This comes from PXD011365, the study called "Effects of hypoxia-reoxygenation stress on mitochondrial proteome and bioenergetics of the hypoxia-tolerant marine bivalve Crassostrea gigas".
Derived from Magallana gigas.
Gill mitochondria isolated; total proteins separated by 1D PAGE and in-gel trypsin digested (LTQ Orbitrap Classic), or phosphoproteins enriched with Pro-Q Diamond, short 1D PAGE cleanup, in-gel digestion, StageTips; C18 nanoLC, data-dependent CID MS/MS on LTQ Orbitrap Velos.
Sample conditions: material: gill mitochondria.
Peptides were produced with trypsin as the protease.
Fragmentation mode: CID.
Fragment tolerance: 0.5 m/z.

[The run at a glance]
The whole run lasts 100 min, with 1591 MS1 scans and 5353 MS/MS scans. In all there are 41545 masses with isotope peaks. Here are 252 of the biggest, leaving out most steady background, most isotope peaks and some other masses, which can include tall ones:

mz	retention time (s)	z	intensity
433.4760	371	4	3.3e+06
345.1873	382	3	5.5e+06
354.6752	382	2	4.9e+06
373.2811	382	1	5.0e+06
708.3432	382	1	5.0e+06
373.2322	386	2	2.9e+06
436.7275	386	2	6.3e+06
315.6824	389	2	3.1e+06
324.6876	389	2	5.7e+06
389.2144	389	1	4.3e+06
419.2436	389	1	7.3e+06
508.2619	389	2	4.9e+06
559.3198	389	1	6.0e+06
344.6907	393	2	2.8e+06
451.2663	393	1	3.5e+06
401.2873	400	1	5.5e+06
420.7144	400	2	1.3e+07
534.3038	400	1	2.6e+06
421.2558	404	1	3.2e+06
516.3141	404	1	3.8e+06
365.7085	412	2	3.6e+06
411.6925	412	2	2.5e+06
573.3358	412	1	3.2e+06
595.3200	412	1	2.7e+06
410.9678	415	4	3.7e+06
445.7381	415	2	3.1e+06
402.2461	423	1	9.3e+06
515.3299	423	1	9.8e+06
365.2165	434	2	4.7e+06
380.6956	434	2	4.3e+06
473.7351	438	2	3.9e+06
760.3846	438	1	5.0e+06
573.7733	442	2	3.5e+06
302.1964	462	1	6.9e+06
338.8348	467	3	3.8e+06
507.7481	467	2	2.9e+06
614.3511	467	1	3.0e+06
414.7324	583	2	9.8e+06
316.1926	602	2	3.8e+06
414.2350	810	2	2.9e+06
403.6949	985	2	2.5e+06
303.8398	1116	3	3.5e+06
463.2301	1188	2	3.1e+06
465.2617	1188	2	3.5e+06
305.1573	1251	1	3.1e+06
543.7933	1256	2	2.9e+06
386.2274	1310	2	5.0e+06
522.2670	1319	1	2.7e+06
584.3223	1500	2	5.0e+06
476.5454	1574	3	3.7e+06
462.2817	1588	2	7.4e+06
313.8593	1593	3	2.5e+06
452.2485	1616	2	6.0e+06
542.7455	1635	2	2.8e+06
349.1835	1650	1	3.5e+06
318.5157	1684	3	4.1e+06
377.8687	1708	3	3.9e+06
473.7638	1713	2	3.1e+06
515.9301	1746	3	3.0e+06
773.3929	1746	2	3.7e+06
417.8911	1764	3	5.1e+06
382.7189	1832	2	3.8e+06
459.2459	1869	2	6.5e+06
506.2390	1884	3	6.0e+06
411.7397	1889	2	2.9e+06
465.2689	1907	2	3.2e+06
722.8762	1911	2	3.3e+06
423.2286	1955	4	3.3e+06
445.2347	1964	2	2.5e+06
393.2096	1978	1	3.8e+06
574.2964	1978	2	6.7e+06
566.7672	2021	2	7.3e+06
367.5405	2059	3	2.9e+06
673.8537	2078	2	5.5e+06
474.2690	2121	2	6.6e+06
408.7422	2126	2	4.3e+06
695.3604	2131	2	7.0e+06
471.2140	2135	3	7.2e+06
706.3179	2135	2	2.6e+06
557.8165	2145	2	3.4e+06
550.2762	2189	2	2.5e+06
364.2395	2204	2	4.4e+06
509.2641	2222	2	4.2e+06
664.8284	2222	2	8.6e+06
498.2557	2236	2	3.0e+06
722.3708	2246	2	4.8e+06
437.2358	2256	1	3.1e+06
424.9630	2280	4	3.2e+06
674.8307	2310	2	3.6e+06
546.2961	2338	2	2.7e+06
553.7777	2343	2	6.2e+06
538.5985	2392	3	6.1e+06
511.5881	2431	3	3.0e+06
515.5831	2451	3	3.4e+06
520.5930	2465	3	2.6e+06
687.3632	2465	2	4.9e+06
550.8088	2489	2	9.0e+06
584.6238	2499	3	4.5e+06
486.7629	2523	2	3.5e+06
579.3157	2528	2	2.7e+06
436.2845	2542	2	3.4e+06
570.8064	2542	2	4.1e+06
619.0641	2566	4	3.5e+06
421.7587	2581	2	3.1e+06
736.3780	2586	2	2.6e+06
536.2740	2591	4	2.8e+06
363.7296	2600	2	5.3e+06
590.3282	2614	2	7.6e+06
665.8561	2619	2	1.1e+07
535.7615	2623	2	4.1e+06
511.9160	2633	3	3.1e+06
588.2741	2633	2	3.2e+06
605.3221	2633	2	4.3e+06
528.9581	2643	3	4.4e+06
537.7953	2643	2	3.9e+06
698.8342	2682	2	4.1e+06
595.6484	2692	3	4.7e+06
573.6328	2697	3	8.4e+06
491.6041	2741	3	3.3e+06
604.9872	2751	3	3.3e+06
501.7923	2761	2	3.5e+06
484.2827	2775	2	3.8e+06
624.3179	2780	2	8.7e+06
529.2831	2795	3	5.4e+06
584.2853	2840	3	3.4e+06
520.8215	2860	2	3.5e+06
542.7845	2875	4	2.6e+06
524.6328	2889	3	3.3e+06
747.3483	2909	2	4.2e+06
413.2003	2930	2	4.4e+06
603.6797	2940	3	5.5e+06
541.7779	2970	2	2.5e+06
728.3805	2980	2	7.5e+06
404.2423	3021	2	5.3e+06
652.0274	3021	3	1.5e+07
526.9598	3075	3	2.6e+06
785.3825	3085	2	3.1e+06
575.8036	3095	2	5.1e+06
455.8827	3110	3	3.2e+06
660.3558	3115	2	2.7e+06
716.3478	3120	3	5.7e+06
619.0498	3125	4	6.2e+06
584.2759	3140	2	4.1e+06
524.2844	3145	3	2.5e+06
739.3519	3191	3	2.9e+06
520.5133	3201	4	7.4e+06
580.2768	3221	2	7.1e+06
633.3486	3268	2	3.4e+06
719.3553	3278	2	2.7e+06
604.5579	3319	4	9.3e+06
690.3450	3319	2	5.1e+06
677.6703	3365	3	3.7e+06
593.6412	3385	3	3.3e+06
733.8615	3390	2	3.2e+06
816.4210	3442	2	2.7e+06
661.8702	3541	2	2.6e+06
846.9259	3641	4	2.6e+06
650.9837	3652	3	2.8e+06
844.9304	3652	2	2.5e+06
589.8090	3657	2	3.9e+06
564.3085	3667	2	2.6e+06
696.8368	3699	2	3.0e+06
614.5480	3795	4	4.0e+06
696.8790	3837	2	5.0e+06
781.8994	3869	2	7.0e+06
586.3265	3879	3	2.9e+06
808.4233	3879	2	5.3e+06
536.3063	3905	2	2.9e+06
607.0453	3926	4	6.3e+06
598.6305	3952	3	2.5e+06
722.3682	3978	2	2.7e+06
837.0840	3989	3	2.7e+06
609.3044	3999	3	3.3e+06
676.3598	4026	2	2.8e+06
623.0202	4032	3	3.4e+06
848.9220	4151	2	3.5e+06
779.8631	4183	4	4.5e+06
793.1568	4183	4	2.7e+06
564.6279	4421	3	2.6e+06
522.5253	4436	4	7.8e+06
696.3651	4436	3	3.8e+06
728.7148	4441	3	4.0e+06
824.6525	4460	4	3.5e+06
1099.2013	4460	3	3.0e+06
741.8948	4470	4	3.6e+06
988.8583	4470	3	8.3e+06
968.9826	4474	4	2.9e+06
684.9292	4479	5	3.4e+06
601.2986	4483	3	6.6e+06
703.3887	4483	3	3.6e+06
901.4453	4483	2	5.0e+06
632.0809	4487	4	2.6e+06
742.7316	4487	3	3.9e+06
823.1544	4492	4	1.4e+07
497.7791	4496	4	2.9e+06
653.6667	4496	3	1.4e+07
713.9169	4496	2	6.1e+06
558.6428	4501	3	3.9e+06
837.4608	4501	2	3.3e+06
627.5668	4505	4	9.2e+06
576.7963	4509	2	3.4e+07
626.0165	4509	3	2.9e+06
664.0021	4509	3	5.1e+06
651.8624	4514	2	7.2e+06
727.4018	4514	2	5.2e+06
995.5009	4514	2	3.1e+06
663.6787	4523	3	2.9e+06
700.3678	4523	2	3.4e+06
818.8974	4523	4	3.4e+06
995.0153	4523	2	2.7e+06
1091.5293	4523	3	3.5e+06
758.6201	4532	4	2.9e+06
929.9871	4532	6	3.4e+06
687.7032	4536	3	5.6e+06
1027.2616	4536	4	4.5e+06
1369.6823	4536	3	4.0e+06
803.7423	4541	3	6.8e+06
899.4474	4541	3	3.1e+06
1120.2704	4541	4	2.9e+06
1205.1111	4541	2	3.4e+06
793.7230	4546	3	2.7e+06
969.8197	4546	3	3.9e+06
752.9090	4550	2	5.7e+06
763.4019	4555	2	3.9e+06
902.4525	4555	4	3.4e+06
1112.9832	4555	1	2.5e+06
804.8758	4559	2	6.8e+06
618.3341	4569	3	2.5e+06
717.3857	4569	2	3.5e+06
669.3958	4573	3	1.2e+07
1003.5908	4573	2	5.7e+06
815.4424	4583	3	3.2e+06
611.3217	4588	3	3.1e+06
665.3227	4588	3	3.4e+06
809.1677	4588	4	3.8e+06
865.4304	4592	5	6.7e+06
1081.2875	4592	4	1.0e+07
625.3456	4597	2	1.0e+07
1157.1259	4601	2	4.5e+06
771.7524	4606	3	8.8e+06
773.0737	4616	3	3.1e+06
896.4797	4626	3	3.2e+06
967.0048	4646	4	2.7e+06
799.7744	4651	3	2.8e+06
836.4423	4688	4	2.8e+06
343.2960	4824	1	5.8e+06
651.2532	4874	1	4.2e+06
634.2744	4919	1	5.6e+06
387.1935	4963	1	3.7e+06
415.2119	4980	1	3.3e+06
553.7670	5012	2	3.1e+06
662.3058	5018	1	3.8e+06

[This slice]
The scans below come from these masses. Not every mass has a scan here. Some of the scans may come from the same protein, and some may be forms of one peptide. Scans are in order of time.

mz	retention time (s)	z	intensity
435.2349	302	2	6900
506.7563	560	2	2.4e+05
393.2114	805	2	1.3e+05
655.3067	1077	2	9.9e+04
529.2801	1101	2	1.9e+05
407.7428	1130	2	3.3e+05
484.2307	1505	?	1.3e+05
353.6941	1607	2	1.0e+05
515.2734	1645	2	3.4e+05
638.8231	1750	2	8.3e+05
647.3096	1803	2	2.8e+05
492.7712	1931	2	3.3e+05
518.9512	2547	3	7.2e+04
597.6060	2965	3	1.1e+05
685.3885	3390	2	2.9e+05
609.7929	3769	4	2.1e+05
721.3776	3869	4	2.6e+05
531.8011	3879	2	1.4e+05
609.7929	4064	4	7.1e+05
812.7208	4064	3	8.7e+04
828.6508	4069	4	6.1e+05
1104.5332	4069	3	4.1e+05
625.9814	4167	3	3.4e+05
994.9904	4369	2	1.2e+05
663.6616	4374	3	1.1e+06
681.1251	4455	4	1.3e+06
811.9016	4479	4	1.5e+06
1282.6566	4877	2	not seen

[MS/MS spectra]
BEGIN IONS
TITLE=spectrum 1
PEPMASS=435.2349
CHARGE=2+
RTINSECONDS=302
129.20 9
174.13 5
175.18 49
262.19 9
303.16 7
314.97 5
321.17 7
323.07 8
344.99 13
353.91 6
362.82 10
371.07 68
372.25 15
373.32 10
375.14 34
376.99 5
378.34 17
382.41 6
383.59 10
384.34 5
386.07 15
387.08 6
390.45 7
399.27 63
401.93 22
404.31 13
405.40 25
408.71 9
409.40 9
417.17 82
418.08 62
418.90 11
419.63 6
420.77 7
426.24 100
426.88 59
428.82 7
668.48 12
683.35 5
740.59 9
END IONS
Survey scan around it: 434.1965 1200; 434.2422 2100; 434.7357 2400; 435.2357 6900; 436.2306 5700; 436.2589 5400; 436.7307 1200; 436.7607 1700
Annotated peaks: no assignments
Interpretation: unassigned

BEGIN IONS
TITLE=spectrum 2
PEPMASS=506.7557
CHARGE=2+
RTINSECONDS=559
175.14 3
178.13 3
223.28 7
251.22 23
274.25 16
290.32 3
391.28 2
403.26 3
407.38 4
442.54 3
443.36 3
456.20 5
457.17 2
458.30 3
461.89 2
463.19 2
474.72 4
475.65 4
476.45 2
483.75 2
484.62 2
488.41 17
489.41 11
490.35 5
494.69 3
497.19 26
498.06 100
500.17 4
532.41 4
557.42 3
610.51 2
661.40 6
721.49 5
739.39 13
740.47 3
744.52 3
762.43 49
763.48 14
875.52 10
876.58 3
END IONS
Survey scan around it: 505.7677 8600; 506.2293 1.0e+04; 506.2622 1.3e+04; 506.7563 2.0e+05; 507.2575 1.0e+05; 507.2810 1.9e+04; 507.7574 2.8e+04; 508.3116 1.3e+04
Annotated peaks: 175.14 -> y1 +R; 274.25 -> y2 +V; 403.26 -> y3 +E; 532.41 -> y4 +E; 661.40 -> y5 +E; 762.43 -> y6 +T; 875.52 -> y7 +L; 251.22 -> b2 +HL; 739.39 -> b6; 721.49 -> b6-H2O; 223.28 -> a2; 498.06 -> prec-H2O++; 740.47 -> b6 13C; 763.48 -> y6 13C; 876.58 -> y7 13C
Interpretation: HLTEEEVR [0.99]

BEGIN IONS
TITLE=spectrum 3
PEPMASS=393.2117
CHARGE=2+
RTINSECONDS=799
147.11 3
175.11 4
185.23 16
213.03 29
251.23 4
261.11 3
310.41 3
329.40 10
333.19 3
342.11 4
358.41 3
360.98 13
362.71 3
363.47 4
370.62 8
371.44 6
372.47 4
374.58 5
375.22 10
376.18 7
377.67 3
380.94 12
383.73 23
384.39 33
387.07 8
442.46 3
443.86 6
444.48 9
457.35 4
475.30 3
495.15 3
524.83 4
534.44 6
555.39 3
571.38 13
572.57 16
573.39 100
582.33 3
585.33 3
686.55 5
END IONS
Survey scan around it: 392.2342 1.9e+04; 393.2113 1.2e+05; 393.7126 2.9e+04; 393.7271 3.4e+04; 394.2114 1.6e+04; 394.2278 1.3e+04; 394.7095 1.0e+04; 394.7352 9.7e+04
Annotated peaks: 175.11 -> y1 +R; 329.40 -> y3 +GP; 444.48 -> y4 +D; 573.39 -> y5 +E; 686.55 -> y6 +L; 213.03 -> b2 +VL; 457.35 -> b4 +ED; 555.39 -> y5-H2O; 185.23 -> a2; 384.39 -> prec-H2O++
Interpretation: VLEDGPR [0.80]

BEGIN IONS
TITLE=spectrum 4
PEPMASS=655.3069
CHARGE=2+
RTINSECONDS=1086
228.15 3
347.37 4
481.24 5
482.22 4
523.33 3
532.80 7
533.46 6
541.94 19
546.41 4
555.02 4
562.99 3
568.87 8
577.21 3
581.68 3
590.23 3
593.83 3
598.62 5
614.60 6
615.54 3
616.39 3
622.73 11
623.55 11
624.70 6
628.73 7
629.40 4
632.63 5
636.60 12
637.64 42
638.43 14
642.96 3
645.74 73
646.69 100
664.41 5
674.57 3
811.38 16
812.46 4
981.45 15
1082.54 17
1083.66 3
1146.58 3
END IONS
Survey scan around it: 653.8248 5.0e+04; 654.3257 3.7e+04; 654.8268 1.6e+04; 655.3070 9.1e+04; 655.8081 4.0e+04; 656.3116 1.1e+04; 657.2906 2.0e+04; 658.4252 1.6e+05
Annotated peaks: 577.21 -> y5; 664.41 -> y6 +S; 811.38 -> y7 +M(ox); 981.45 -> y9 +GL; 1082.54 -> y10 +T; 541.94 -> y10++; 228.15 -> b2 +LN; 532.80 -> y10-H2O++; 481.24 -> b5-H2O; 629.40 -> b6-NH3; 1146.58 -> b11-NH3; 646.69 -> prec-H2O++; 812.46 -> y7 13C; 1083.66 -> y10 13C
Interpretation: LNTGLM(ox)SNNSDK [0.99]

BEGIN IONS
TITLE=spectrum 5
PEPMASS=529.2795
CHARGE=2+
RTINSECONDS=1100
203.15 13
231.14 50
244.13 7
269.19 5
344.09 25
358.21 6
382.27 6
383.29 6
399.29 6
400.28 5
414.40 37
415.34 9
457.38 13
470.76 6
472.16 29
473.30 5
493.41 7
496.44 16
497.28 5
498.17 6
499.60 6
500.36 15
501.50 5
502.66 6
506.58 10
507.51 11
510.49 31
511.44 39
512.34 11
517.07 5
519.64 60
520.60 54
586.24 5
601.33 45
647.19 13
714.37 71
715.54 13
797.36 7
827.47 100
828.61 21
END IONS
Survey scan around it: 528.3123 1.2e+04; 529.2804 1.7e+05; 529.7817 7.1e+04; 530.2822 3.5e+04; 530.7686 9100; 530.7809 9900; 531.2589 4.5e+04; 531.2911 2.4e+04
Annotated peaks: 244.13 -> y2 +PK; 358.21 -> y3 +N; 472.16 -> y4 +N; 601.33 -> y5 +E; 714.37 -> y6 +I; 827.47 -> y7 +I; 414.40 -> y7++; 231.14 -> b2 +TE; 344.09 -> b3 +I; 457.38 -> b4 +I; 586.24 -> b5 +E; 797.36 -> b7-NH3; 203.15 -> a2; 473.30 -> y4 13C; 715.54 -> y6 13C; 828.61 -> y7 13C
Interpretation: TEIIENNPK [0.99]

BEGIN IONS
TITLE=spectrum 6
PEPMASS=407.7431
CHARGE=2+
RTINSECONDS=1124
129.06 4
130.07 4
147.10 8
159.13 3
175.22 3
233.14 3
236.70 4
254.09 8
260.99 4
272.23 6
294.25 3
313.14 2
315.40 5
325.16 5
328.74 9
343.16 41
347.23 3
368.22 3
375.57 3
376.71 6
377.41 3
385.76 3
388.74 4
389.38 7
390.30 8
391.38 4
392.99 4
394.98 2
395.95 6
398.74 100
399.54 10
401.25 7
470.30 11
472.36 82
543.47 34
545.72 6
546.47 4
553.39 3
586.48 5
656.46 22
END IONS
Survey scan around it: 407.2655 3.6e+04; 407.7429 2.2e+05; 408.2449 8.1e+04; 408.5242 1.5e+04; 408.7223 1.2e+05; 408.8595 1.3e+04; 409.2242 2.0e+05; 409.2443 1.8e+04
Annotated peaks: no assignments
Interpretation: no peptide assigned

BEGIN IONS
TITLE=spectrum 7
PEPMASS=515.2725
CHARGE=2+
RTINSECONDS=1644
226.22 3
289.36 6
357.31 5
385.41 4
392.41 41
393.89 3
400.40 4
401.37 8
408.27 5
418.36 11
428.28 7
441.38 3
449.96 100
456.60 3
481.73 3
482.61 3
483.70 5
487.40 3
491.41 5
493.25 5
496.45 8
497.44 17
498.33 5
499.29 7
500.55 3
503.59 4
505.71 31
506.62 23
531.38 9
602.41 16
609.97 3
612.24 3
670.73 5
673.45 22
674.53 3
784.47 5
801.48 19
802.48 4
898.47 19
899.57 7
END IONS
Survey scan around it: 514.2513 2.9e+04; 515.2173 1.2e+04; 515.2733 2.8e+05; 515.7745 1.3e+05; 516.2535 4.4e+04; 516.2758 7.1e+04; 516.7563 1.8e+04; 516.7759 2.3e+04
Annotated peaks: 289.36 -> y3 +AAK; 418.36 -> y4 +E; 531.38 -> y5 +I; 602.41 -> y6 +A; 673.45 -> y7 +A; 801.48 -> y8 +Q; 401.37 -> y8++; 898.47 -> y9 +P; 449.96 -> y9++; 357.31 -> b3 +MPQ; 428.28 -> b4 +A; 499.29 -> b5 +A; 612.24 -> b6 +I; 392.41 -> y8-H2O++; 674.53 -> y7 13C; 802.48 -> y8 13C; 899.57 -> y9 13C
Interpretation: MPQAAIEAAK [0.99]

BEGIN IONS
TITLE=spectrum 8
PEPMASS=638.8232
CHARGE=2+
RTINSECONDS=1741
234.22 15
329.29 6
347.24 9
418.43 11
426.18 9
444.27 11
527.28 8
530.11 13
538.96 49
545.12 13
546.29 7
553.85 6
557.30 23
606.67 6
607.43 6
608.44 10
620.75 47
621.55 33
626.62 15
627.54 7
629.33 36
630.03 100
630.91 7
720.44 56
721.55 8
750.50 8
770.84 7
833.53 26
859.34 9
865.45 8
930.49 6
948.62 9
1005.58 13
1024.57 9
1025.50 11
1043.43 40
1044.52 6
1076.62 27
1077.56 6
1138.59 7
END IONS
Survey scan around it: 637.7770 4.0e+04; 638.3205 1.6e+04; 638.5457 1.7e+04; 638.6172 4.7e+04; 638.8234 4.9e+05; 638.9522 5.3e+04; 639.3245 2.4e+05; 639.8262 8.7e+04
Annotated peaks: 234.22 -> y2 +SK; 347.24 -> y3 +I; 418.43 -> y4 +A; 720.44 -> y7 +SSQ; 833.53 -> y8 +L; 948.62 -> y9 +D; 1005.58 -> y10 +G; 1076.62 -> y11 +A; 538.96 -> y11++; 444.27 -> b5; 557.30 -> b6 +L; 859.34 -> b9 +SSQ; 930.49 -> b10 +A; 1043.43 -> b11 +I; 426.18 -> b5-H2O; 1025.50 -> b11-H2O; 630.03 -> prec-H2O++; 721.55 -> y7 13C; 1044.52 -> b11 13C; 1077.56 -> y11 13C
Interpretation: AEAGDLSSQAISK [0.99]

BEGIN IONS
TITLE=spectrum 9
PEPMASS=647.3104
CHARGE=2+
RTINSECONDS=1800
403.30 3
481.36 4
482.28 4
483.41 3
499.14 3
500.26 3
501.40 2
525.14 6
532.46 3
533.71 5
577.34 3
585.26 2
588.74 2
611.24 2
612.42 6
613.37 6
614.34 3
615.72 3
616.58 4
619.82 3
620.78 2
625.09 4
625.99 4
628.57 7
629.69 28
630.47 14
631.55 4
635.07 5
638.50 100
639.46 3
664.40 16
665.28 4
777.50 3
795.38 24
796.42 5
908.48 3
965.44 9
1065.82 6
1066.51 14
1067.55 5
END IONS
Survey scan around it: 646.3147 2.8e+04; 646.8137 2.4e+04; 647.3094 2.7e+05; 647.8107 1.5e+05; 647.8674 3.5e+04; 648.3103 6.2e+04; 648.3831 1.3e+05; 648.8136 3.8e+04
Compared with scan 4, this peptide measures about 15.99 Da lighter. Shared peaks include that scan's y5 and y6. Moved by the same mass: that scan's y7 to 795.38, y9 to 965.44, y10 to 1066.51.
Annotated peaks: 577.34 -> y5; 664.40 -> y6 +S; 795.38 -> y7 +M; 908.48 -> y8 +L; 965.44 -> y9 +G; 1066.51 -> y10 +T; 481.36 -> b5-H2O; 482.28 -> b5-NH3; 612.42 -> b6-H2O; 613.37 -> b6-NH3; 638.50 -> prec-H2O++; 665.28 -> y6 13C; 796.42 -> y7 13C; 1067.55 -> y10 13C
Interpretation: LNTGLMSNNSDK [0.99]

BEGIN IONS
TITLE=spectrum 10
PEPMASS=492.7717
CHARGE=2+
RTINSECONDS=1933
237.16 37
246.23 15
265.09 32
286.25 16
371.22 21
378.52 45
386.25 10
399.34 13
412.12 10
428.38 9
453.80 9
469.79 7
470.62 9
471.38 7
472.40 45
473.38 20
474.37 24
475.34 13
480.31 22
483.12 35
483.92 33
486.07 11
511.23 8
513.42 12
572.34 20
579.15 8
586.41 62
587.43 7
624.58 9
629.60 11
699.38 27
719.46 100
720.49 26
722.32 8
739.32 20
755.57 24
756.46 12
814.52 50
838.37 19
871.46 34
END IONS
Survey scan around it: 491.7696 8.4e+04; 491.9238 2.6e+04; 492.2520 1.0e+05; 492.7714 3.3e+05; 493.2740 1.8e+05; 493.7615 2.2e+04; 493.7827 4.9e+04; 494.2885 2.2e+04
Annotated peaks: 246.23 -> y2 +VK; 472.40 -> y4 +PE; 586.41 -> y5 +N; 699.38 -> y6 +I; 814.52 -> y7 +D; 871.46 -> y8 +G; 286.25 -> b3 +LGD; 399.34 -> b4 +I; 513.42 -> b5 +N; 739.32 -> b7 +PE; 838.37 -> b8 +V; 587.43 -> y5 13C
Interpretation: LGDINPEVK [0.99]

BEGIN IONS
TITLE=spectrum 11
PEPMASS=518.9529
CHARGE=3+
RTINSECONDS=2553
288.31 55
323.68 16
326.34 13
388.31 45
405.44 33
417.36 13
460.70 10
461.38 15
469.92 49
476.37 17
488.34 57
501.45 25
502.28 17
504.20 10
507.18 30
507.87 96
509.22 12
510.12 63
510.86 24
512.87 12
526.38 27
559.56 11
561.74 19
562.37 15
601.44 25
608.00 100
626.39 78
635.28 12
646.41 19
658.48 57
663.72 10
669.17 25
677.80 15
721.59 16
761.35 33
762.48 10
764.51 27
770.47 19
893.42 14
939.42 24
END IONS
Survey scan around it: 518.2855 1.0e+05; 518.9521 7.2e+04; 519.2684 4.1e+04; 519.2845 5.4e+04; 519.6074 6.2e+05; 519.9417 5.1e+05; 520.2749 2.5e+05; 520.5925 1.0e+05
Annotated peaks: no assignments
Interpretation: unknown

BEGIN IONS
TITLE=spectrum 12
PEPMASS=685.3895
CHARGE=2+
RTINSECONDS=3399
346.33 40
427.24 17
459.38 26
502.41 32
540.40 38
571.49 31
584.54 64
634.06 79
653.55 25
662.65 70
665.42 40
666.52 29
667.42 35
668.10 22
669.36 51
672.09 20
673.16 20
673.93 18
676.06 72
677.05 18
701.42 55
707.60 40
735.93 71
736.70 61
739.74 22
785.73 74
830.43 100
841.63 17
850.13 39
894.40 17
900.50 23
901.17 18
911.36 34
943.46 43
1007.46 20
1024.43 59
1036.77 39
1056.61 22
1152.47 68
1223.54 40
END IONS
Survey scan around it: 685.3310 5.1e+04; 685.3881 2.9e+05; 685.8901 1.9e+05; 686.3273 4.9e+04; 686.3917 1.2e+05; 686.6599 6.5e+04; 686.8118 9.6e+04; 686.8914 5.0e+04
Annotated peaks: 346.33 -> y3 +QAK; 459.38 -> y4 +L; 701.42 -> y6 +NQ; 830.43 -> y7 +E; 943.46 -> y8 +I; 1056.61 -> y9 +L; 427.24 -> b4; 540.40 -> b5 +I; 669.36 -> b6 +E; 911.36 -> b8 +NQ; 1024.43 -> b9 +L; 1152.47 -> b10 +Q; 1223.54 -> b11 +A; 894.40 -> b8-NH3; 1007.46 -> b9-NH3; 676.06 -> prec-H2O++
Interpretation: ALELIENQLQAK [0.99]

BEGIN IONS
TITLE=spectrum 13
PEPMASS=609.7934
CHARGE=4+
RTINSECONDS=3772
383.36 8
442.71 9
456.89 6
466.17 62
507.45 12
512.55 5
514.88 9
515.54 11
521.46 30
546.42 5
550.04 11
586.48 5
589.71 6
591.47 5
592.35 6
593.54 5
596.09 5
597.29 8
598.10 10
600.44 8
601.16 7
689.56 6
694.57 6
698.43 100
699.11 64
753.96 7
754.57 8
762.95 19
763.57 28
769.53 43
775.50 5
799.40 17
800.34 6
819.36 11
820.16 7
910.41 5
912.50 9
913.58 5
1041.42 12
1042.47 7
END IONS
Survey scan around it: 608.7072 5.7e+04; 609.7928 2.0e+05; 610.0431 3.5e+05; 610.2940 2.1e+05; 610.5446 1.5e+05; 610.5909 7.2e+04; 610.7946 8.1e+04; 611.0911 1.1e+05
Annotated peaks: 383.36 -> y6++; 550.04 -> y9++ +FAD; 698.43 -> y12++ +PTV; 466.17 -> y12+++; 762.95 -> y13++ +E; 819.36 -> y14++ +I; 769.53 -> y20+++; 799.40 -> b7; 912.50 -> b8 +I; 456.89 -> b8++; 1041.42 -> b9 +E; 521.46 -> b9++; 689.56 -> y12-H2O++; 753.96 -> y13-H2O++; 800.34 -> b7 13C; 913.58 -> b8 13C; 1042.47 -> b9 13C
Interpretation: MGDKGYFIEPTVFADVKDEM(ox)K [0.90]

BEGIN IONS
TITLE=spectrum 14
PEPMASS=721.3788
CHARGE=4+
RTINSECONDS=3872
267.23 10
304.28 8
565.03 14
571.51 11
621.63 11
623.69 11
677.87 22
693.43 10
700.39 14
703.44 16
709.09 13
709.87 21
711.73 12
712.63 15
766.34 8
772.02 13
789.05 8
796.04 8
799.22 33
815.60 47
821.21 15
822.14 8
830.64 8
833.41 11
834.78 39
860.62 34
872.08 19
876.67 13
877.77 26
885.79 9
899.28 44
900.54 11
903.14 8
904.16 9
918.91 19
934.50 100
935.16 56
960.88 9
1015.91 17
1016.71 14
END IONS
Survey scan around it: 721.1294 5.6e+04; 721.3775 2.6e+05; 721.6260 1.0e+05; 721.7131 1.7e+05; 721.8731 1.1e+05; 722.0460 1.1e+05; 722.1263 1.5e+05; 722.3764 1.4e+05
Annotated peaks: 304.28 -> y2 +ER; 877.77 -> y15++; 799.22 -> y21+++; 830.64 -> b7; 565.03 -> b10++ +NAI; 621.63 -> b11++ +L; 766.34 -> y6-NH3; 821.21 -> y14++ or b15-NH3++; 885.79 -> y23+++ or b16-NH3++
Interpretation: KVEMTQLNAILSSNKEALQNLHDER selected as M+1 [0.70]; or KVEMTQLNAILSSNKEALQN(deam)LHDER [0.05]
Deamidation and a 13C precursor both add about 1 Da.

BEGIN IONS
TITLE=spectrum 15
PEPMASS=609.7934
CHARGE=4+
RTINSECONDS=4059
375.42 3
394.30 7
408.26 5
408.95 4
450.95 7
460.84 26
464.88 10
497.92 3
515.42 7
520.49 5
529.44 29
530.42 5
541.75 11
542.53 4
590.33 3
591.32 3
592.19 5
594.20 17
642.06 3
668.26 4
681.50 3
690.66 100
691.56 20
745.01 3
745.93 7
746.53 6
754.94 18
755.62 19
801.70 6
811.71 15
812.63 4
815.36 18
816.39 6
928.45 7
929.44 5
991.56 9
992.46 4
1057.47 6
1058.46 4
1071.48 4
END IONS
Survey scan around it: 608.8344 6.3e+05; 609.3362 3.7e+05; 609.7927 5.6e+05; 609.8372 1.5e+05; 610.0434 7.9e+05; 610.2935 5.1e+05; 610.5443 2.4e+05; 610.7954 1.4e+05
Annotated peaks: 591.32 -> y10++; 642.06 -> y11++ +T; 690.66 -> y12++ +P; 460.84 -> y12+++; 754.94 -> y13++ +E; 811.71 -> y14++ +I; 668.26 -> b6; 815.36 -> b7 +F; 408.26 -> b7++; 928.45 -> b8 +I; 464.88 -> b8++; 1057.47 -> b9 +E; 529.44 -> b9++; 541.75 -> y9++ or y14+++; 816.39 -> b7 13C; 929.44 -> b8 13C; 1058.46 -> b9 13C
Interpretation: M(ox)GDKGYFIEPTVFADVKDEMK [0.90]

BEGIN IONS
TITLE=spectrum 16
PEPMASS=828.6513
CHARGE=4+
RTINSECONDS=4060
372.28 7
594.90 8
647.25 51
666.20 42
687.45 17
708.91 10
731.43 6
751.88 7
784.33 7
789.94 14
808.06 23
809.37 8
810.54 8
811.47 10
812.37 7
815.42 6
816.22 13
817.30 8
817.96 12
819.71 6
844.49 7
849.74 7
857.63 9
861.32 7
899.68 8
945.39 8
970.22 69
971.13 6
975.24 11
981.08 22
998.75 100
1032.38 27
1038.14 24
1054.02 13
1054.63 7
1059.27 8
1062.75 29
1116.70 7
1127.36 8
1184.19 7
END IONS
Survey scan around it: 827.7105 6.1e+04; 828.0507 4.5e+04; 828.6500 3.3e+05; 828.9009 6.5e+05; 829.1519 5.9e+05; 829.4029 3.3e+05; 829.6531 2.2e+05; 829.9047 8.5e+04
Annotated peaks: 808.06 -> y13++; 857.63 -> y14++ +V; 970.22 -> y16++ +PQ; 647.25 -> y16+++; 998.75 -> y17++ +G; 666.20 -> y17+++; 1062.75 -> y18++ +Q; 708.91 -> y18+++; 1127.36 -> y19++ +E; 751.88 -> y19+++; 1184.19 -> y20++ +N; 789.94 -> y20+++; 861.32 -> y22+++ +LT; 899.68 -> y23+++ +D; 981.08 -> y25+++ +PF; 1038.14 -> y27+++ +GN; 372.28 -> b4; 731.43 -> b7 +PFD; 844.49 -> b8 +L; 945.39 -> b9 +T; 1059.27 -> b10 +N; 687.45 -> b13++ +EQG; 849.74 -> b16++ +PQV
Interpretation: TVGNPFDLTNEQGPQVDQEQTDKIM(ox)SYIK [0.90]

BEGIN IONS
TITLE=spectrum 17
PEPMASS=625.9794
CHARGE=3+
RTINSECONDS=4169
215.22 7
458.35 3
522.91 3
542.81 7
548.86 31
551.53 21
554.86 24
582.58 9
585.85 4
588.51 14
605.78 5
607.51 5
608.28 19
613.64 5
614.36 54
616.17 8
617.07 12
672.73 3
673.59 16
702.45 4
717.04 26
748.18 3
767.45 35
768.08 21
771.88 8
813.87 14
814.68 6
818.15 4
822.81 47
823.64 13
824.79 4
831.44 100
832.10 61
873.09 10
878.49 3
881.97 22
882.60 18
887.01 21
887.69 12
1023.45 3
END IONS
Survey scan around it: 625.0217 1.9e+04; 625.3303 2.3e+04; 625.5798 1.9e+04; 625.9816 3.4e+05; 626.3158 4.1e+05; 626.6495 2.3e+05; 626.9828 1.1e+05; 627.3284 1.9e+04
Annotated peaks: 458.35 -> y7++; 522.91 -> y8++ +E; 551.53 -> y9++ +G; 608.28 -> y10++ +L; 673.59 -> y11++ +M; 717.04 -> y12++ +S; 767.45 -> y13++ +T; 831.44 -> y14++ +Q; 554.86 -> y14+++; 881.97 -> y15++ +T; 588.51 -> y15+++; 215.22 -> b2 +IT; 873.09 -> y15-H2O++
Interpretation: ITQTSMLGELDDHFLR [0.99]

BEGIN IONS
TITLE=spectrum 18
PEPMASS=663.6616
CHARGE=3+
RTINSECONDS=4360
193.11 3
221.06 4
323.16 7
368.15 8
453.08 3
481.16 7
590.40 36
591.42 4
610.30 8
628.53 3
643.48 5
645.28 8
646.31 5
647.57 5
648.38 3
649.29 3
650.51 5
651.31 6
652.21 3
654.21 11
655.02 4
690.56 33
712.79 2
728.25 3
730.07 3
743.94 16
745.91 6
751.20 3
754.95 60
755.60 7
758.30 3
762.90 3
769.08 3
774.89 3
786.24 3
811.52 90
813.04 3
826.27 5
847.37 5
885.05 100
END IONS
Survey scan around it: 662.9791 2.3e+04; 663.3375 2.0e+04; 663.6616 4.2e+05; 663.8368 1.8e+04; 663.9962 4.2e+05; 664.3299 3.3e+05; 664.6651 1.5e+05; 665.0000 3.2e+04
Relative to scan 15, this peptide measures about 447.18 Da lighter. Shared peaks include that scan's y12++, y13++ and y14++. Shifted by that mass: that scan's b6 to 221.06 (b2 here), b7 to 368.15 (b3 here), b8 to 481.16 (b4 here), b9 to 610.30 (b5 here).
Annotated peaks: 690.56 -> y12++; 754.95 -> y13++ +E; 811.52 -> y14++ +I; 885.05 -> y15++ +F; 590.40 -> y15+++; 221.06 -> b2 +GY; 368.15 -> b3 +F; 481.16 -> b4 +I; 610.30 -> b5 +E; 193.11 -> a2
Interpretation: GYFIEPTVFADVKDEMK [0.90]

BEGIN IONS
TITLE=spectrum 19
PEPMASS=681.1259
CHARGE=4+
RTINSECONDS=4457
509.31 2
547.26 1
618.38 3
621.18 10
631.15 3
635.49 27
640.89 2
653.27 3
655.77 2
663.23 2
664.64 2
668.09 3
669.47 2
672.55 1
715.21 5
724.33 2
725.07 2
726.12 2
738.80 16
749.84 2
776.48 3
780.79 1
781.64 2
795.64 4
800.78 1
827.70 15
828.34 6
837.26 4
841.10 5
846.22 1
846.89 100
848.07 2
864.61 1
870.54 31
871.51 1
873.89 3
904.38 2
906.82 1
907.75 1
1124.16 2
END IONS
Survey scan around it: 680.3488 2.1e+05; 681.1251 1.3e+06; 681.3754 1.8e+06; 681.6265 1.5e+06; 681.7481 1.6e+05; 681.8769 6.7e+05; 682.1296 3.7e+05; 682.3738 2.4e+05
Annotated peaks: 618.38 -> y6; 837.26 -> y15++; 738.80 -> y20+++; 827.70 -> y23+++ +PGL; 846.89 -> y24+++ +G; 870.54 -> y25+++ +A
Interpretation: IAGPGLAANHFFQIKPEQALAALESK [0.99]

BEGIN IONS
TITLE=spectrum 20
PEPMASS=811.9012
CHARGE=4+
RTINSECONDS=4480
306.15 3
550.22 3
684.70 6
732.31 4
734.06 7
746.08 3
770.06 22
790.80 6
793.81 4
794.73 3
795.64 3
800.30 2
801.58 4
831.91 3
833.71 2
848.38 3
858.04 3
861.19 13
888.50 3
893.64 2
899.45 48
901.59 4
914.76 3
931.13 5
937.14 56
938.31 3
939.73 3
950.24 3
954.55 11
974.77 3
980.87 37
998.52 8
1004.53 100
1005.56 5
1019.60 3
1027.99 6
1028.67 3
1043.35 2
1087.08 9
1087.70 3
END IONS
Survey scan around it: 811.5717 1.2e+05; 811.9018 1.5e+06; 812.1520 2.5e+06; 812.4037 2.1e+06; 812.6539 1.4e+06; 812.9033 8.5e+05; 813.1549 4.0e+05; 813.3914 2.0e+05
Annotated peaks: 901.59 -> y9; 1019.60 -> y19++; 770.06 -> y21+++ +IR; 861.19 -> y24+++ +SAD; 899.45 -> y25+++ +D; 937.14 -> y26+++ +L; 1004.53 -> y28+++ +AM; 306.15 -> b3 +YAA; 550.22 -> b5 +ML; 980.87 -> y27+++ or b18-H2O++; 998.52 -> y28-H2O+++ or y28-NH3+++
Interpretation: YAAMLDSADIRDDLDLVTEVHSPSGEVVAR [0.99]

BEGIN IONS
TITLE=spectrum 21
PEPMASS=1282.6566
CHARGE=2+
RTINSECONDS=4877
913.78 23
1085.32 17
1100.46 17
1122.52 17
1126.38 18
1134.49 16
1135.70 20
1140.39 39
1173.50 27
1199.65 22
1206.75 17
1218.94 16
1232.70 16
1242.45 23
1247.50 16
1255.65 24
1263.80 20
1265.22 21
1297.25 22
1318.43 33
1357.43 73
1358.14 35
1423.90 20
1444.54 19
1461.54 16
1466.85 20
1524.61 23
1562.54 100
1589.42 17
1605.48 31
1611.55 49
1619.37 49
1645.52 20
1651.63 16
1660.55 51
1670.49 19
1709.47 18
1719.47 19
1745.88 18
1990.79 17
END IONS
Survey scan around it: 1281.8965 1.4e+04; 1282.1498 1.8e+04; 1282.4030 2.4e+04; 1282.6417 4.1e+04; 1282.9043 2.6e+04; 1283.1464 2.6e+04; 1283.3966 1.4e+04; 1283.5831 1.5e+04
Annotated peaks: no assignments
Interpretation: no reliable match

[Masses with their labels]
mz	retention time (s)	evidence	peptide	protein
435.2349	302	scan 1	unlabelled	-
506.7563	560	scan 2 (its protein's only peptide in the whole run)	HLTEEEVR	Thioredoxin domain-containing protein 3-like protein (K1QZ84) (rests on one peptide)
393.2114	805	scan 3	VLEDGPR (uncertain)	ER membrane protein complex subunit 1 (K1RUM2), if the peptide is right
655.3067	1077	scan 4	LNTGLM(ox)SNNSDK	BSD domain-containing protein (A0A8W8HY89)
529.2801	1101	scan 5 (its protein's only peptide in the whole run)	TEIIENNPK	Receptor ligand binding region domain-containing protein (A0A8W8LIN5) (rests on one peptide)
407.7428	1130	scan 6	unlabelled	-
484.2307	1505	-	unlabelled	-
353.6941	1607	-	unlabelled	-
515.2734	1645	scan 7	MPQAAIEAAK	alanine transaminase (K1QAF3)
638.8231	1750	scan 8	AEAGDLSSQAISK	Ion transport domain-containing protein (A0A8W8JLH0)
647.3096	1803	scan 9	LNTGLMSNNSDK	BSD domain-containing protein (A0A8W8HY89)
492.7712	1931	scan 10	LGDINPEVK	Aminopeptidase (A0A8W8I6B0)
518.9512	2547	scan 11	unlabelled	-
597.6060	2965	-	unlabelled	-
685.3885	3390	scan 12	ALELIENQLQAK	Aminopeptidase (A0A8W8I6B0)
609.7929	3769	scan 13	MGDKGYFIEPTVFADVKDEM(ox)K	aldehyde dehydrogenase (NAD(+)) (K1QNT7)
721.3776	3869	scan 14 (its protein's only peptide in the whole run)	KVEMTQLNAILSSNKEALQNLHDER selected as M+1 (uncertain)	Axonemal 84 kDa protein (K1QH36), if the peptide is right (rests on one peptide)
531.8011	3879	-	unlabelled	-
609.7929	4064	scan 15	M(ox)GDKGYFIEPTVFADVKDEMK	aldehyde dehydrogenase (NAD(+)) (K1QNT7)
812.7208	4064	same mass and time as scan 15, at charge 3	M(ox)GDKGYFIEPTVFADVKDEMK	aldehyde dehydrogenase (NAD(+)) (K1QNT7)
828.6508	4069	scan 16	TVGNPFDLTNEQGPQVDQEQTDKIM(ox)SYIK	aldehyde dehydrogenase (NAD(+)) (K1QNT7)
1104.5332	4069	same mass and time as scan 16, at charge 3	TVGNPFDLTNEQGPQVDQEQTDKIM(ox)SYIK	aldehyde dehydrogenase (NAD(+)) (K1QNT7)
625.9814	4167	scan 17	ITQTSMLGELDDHFLR	ER membrane protein complex subunit 1 (K1RUM2)
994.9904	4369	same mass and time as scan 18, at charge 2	GYFIEPTVFADVKDEMK	aldehyde dehydrogenase (NAD(+)) (K1QNT7)
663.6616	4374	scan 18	GYFIEPTVFADVKDEMK	aldehyde dehydrogenase (NAD(+)) (K1QNT7)
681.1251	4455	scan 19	IAGPGLAANHFFQIKPEQALAALESK	BSD domain-containing protein (A0A8W8HY89)
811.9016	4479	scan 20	YAAMLDSADIRDDLDLVTEVHSPSGEVVAR	BSD domain-containing protein (A0A8W8HY89)
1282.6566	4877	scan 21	unlabelled	-

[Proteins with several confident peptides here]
- Scans 4, 9, 19 and 20: 3 peptides of BSD domain-containing protein (A0A8W8HY89, Magallana gigas). These scans cover residues 40-65, 135-146 and 234-263 of its 408 residues.
- Scans 10 and 12: 2 peptides of Aminopeptidase (A0A8W8I6B0, Magallana gigas). These scans cover residues 658-666 and 679-690 of its 735 residues.
- Scans 13, 15, 16 and 18: 3 peptides of aldehyde dehydrogenase (NAD(+)) (CGI_10012671, K1QNT7, Magallana gigas). These scans cover residues 349-377 and 393-413 of its 519 residues.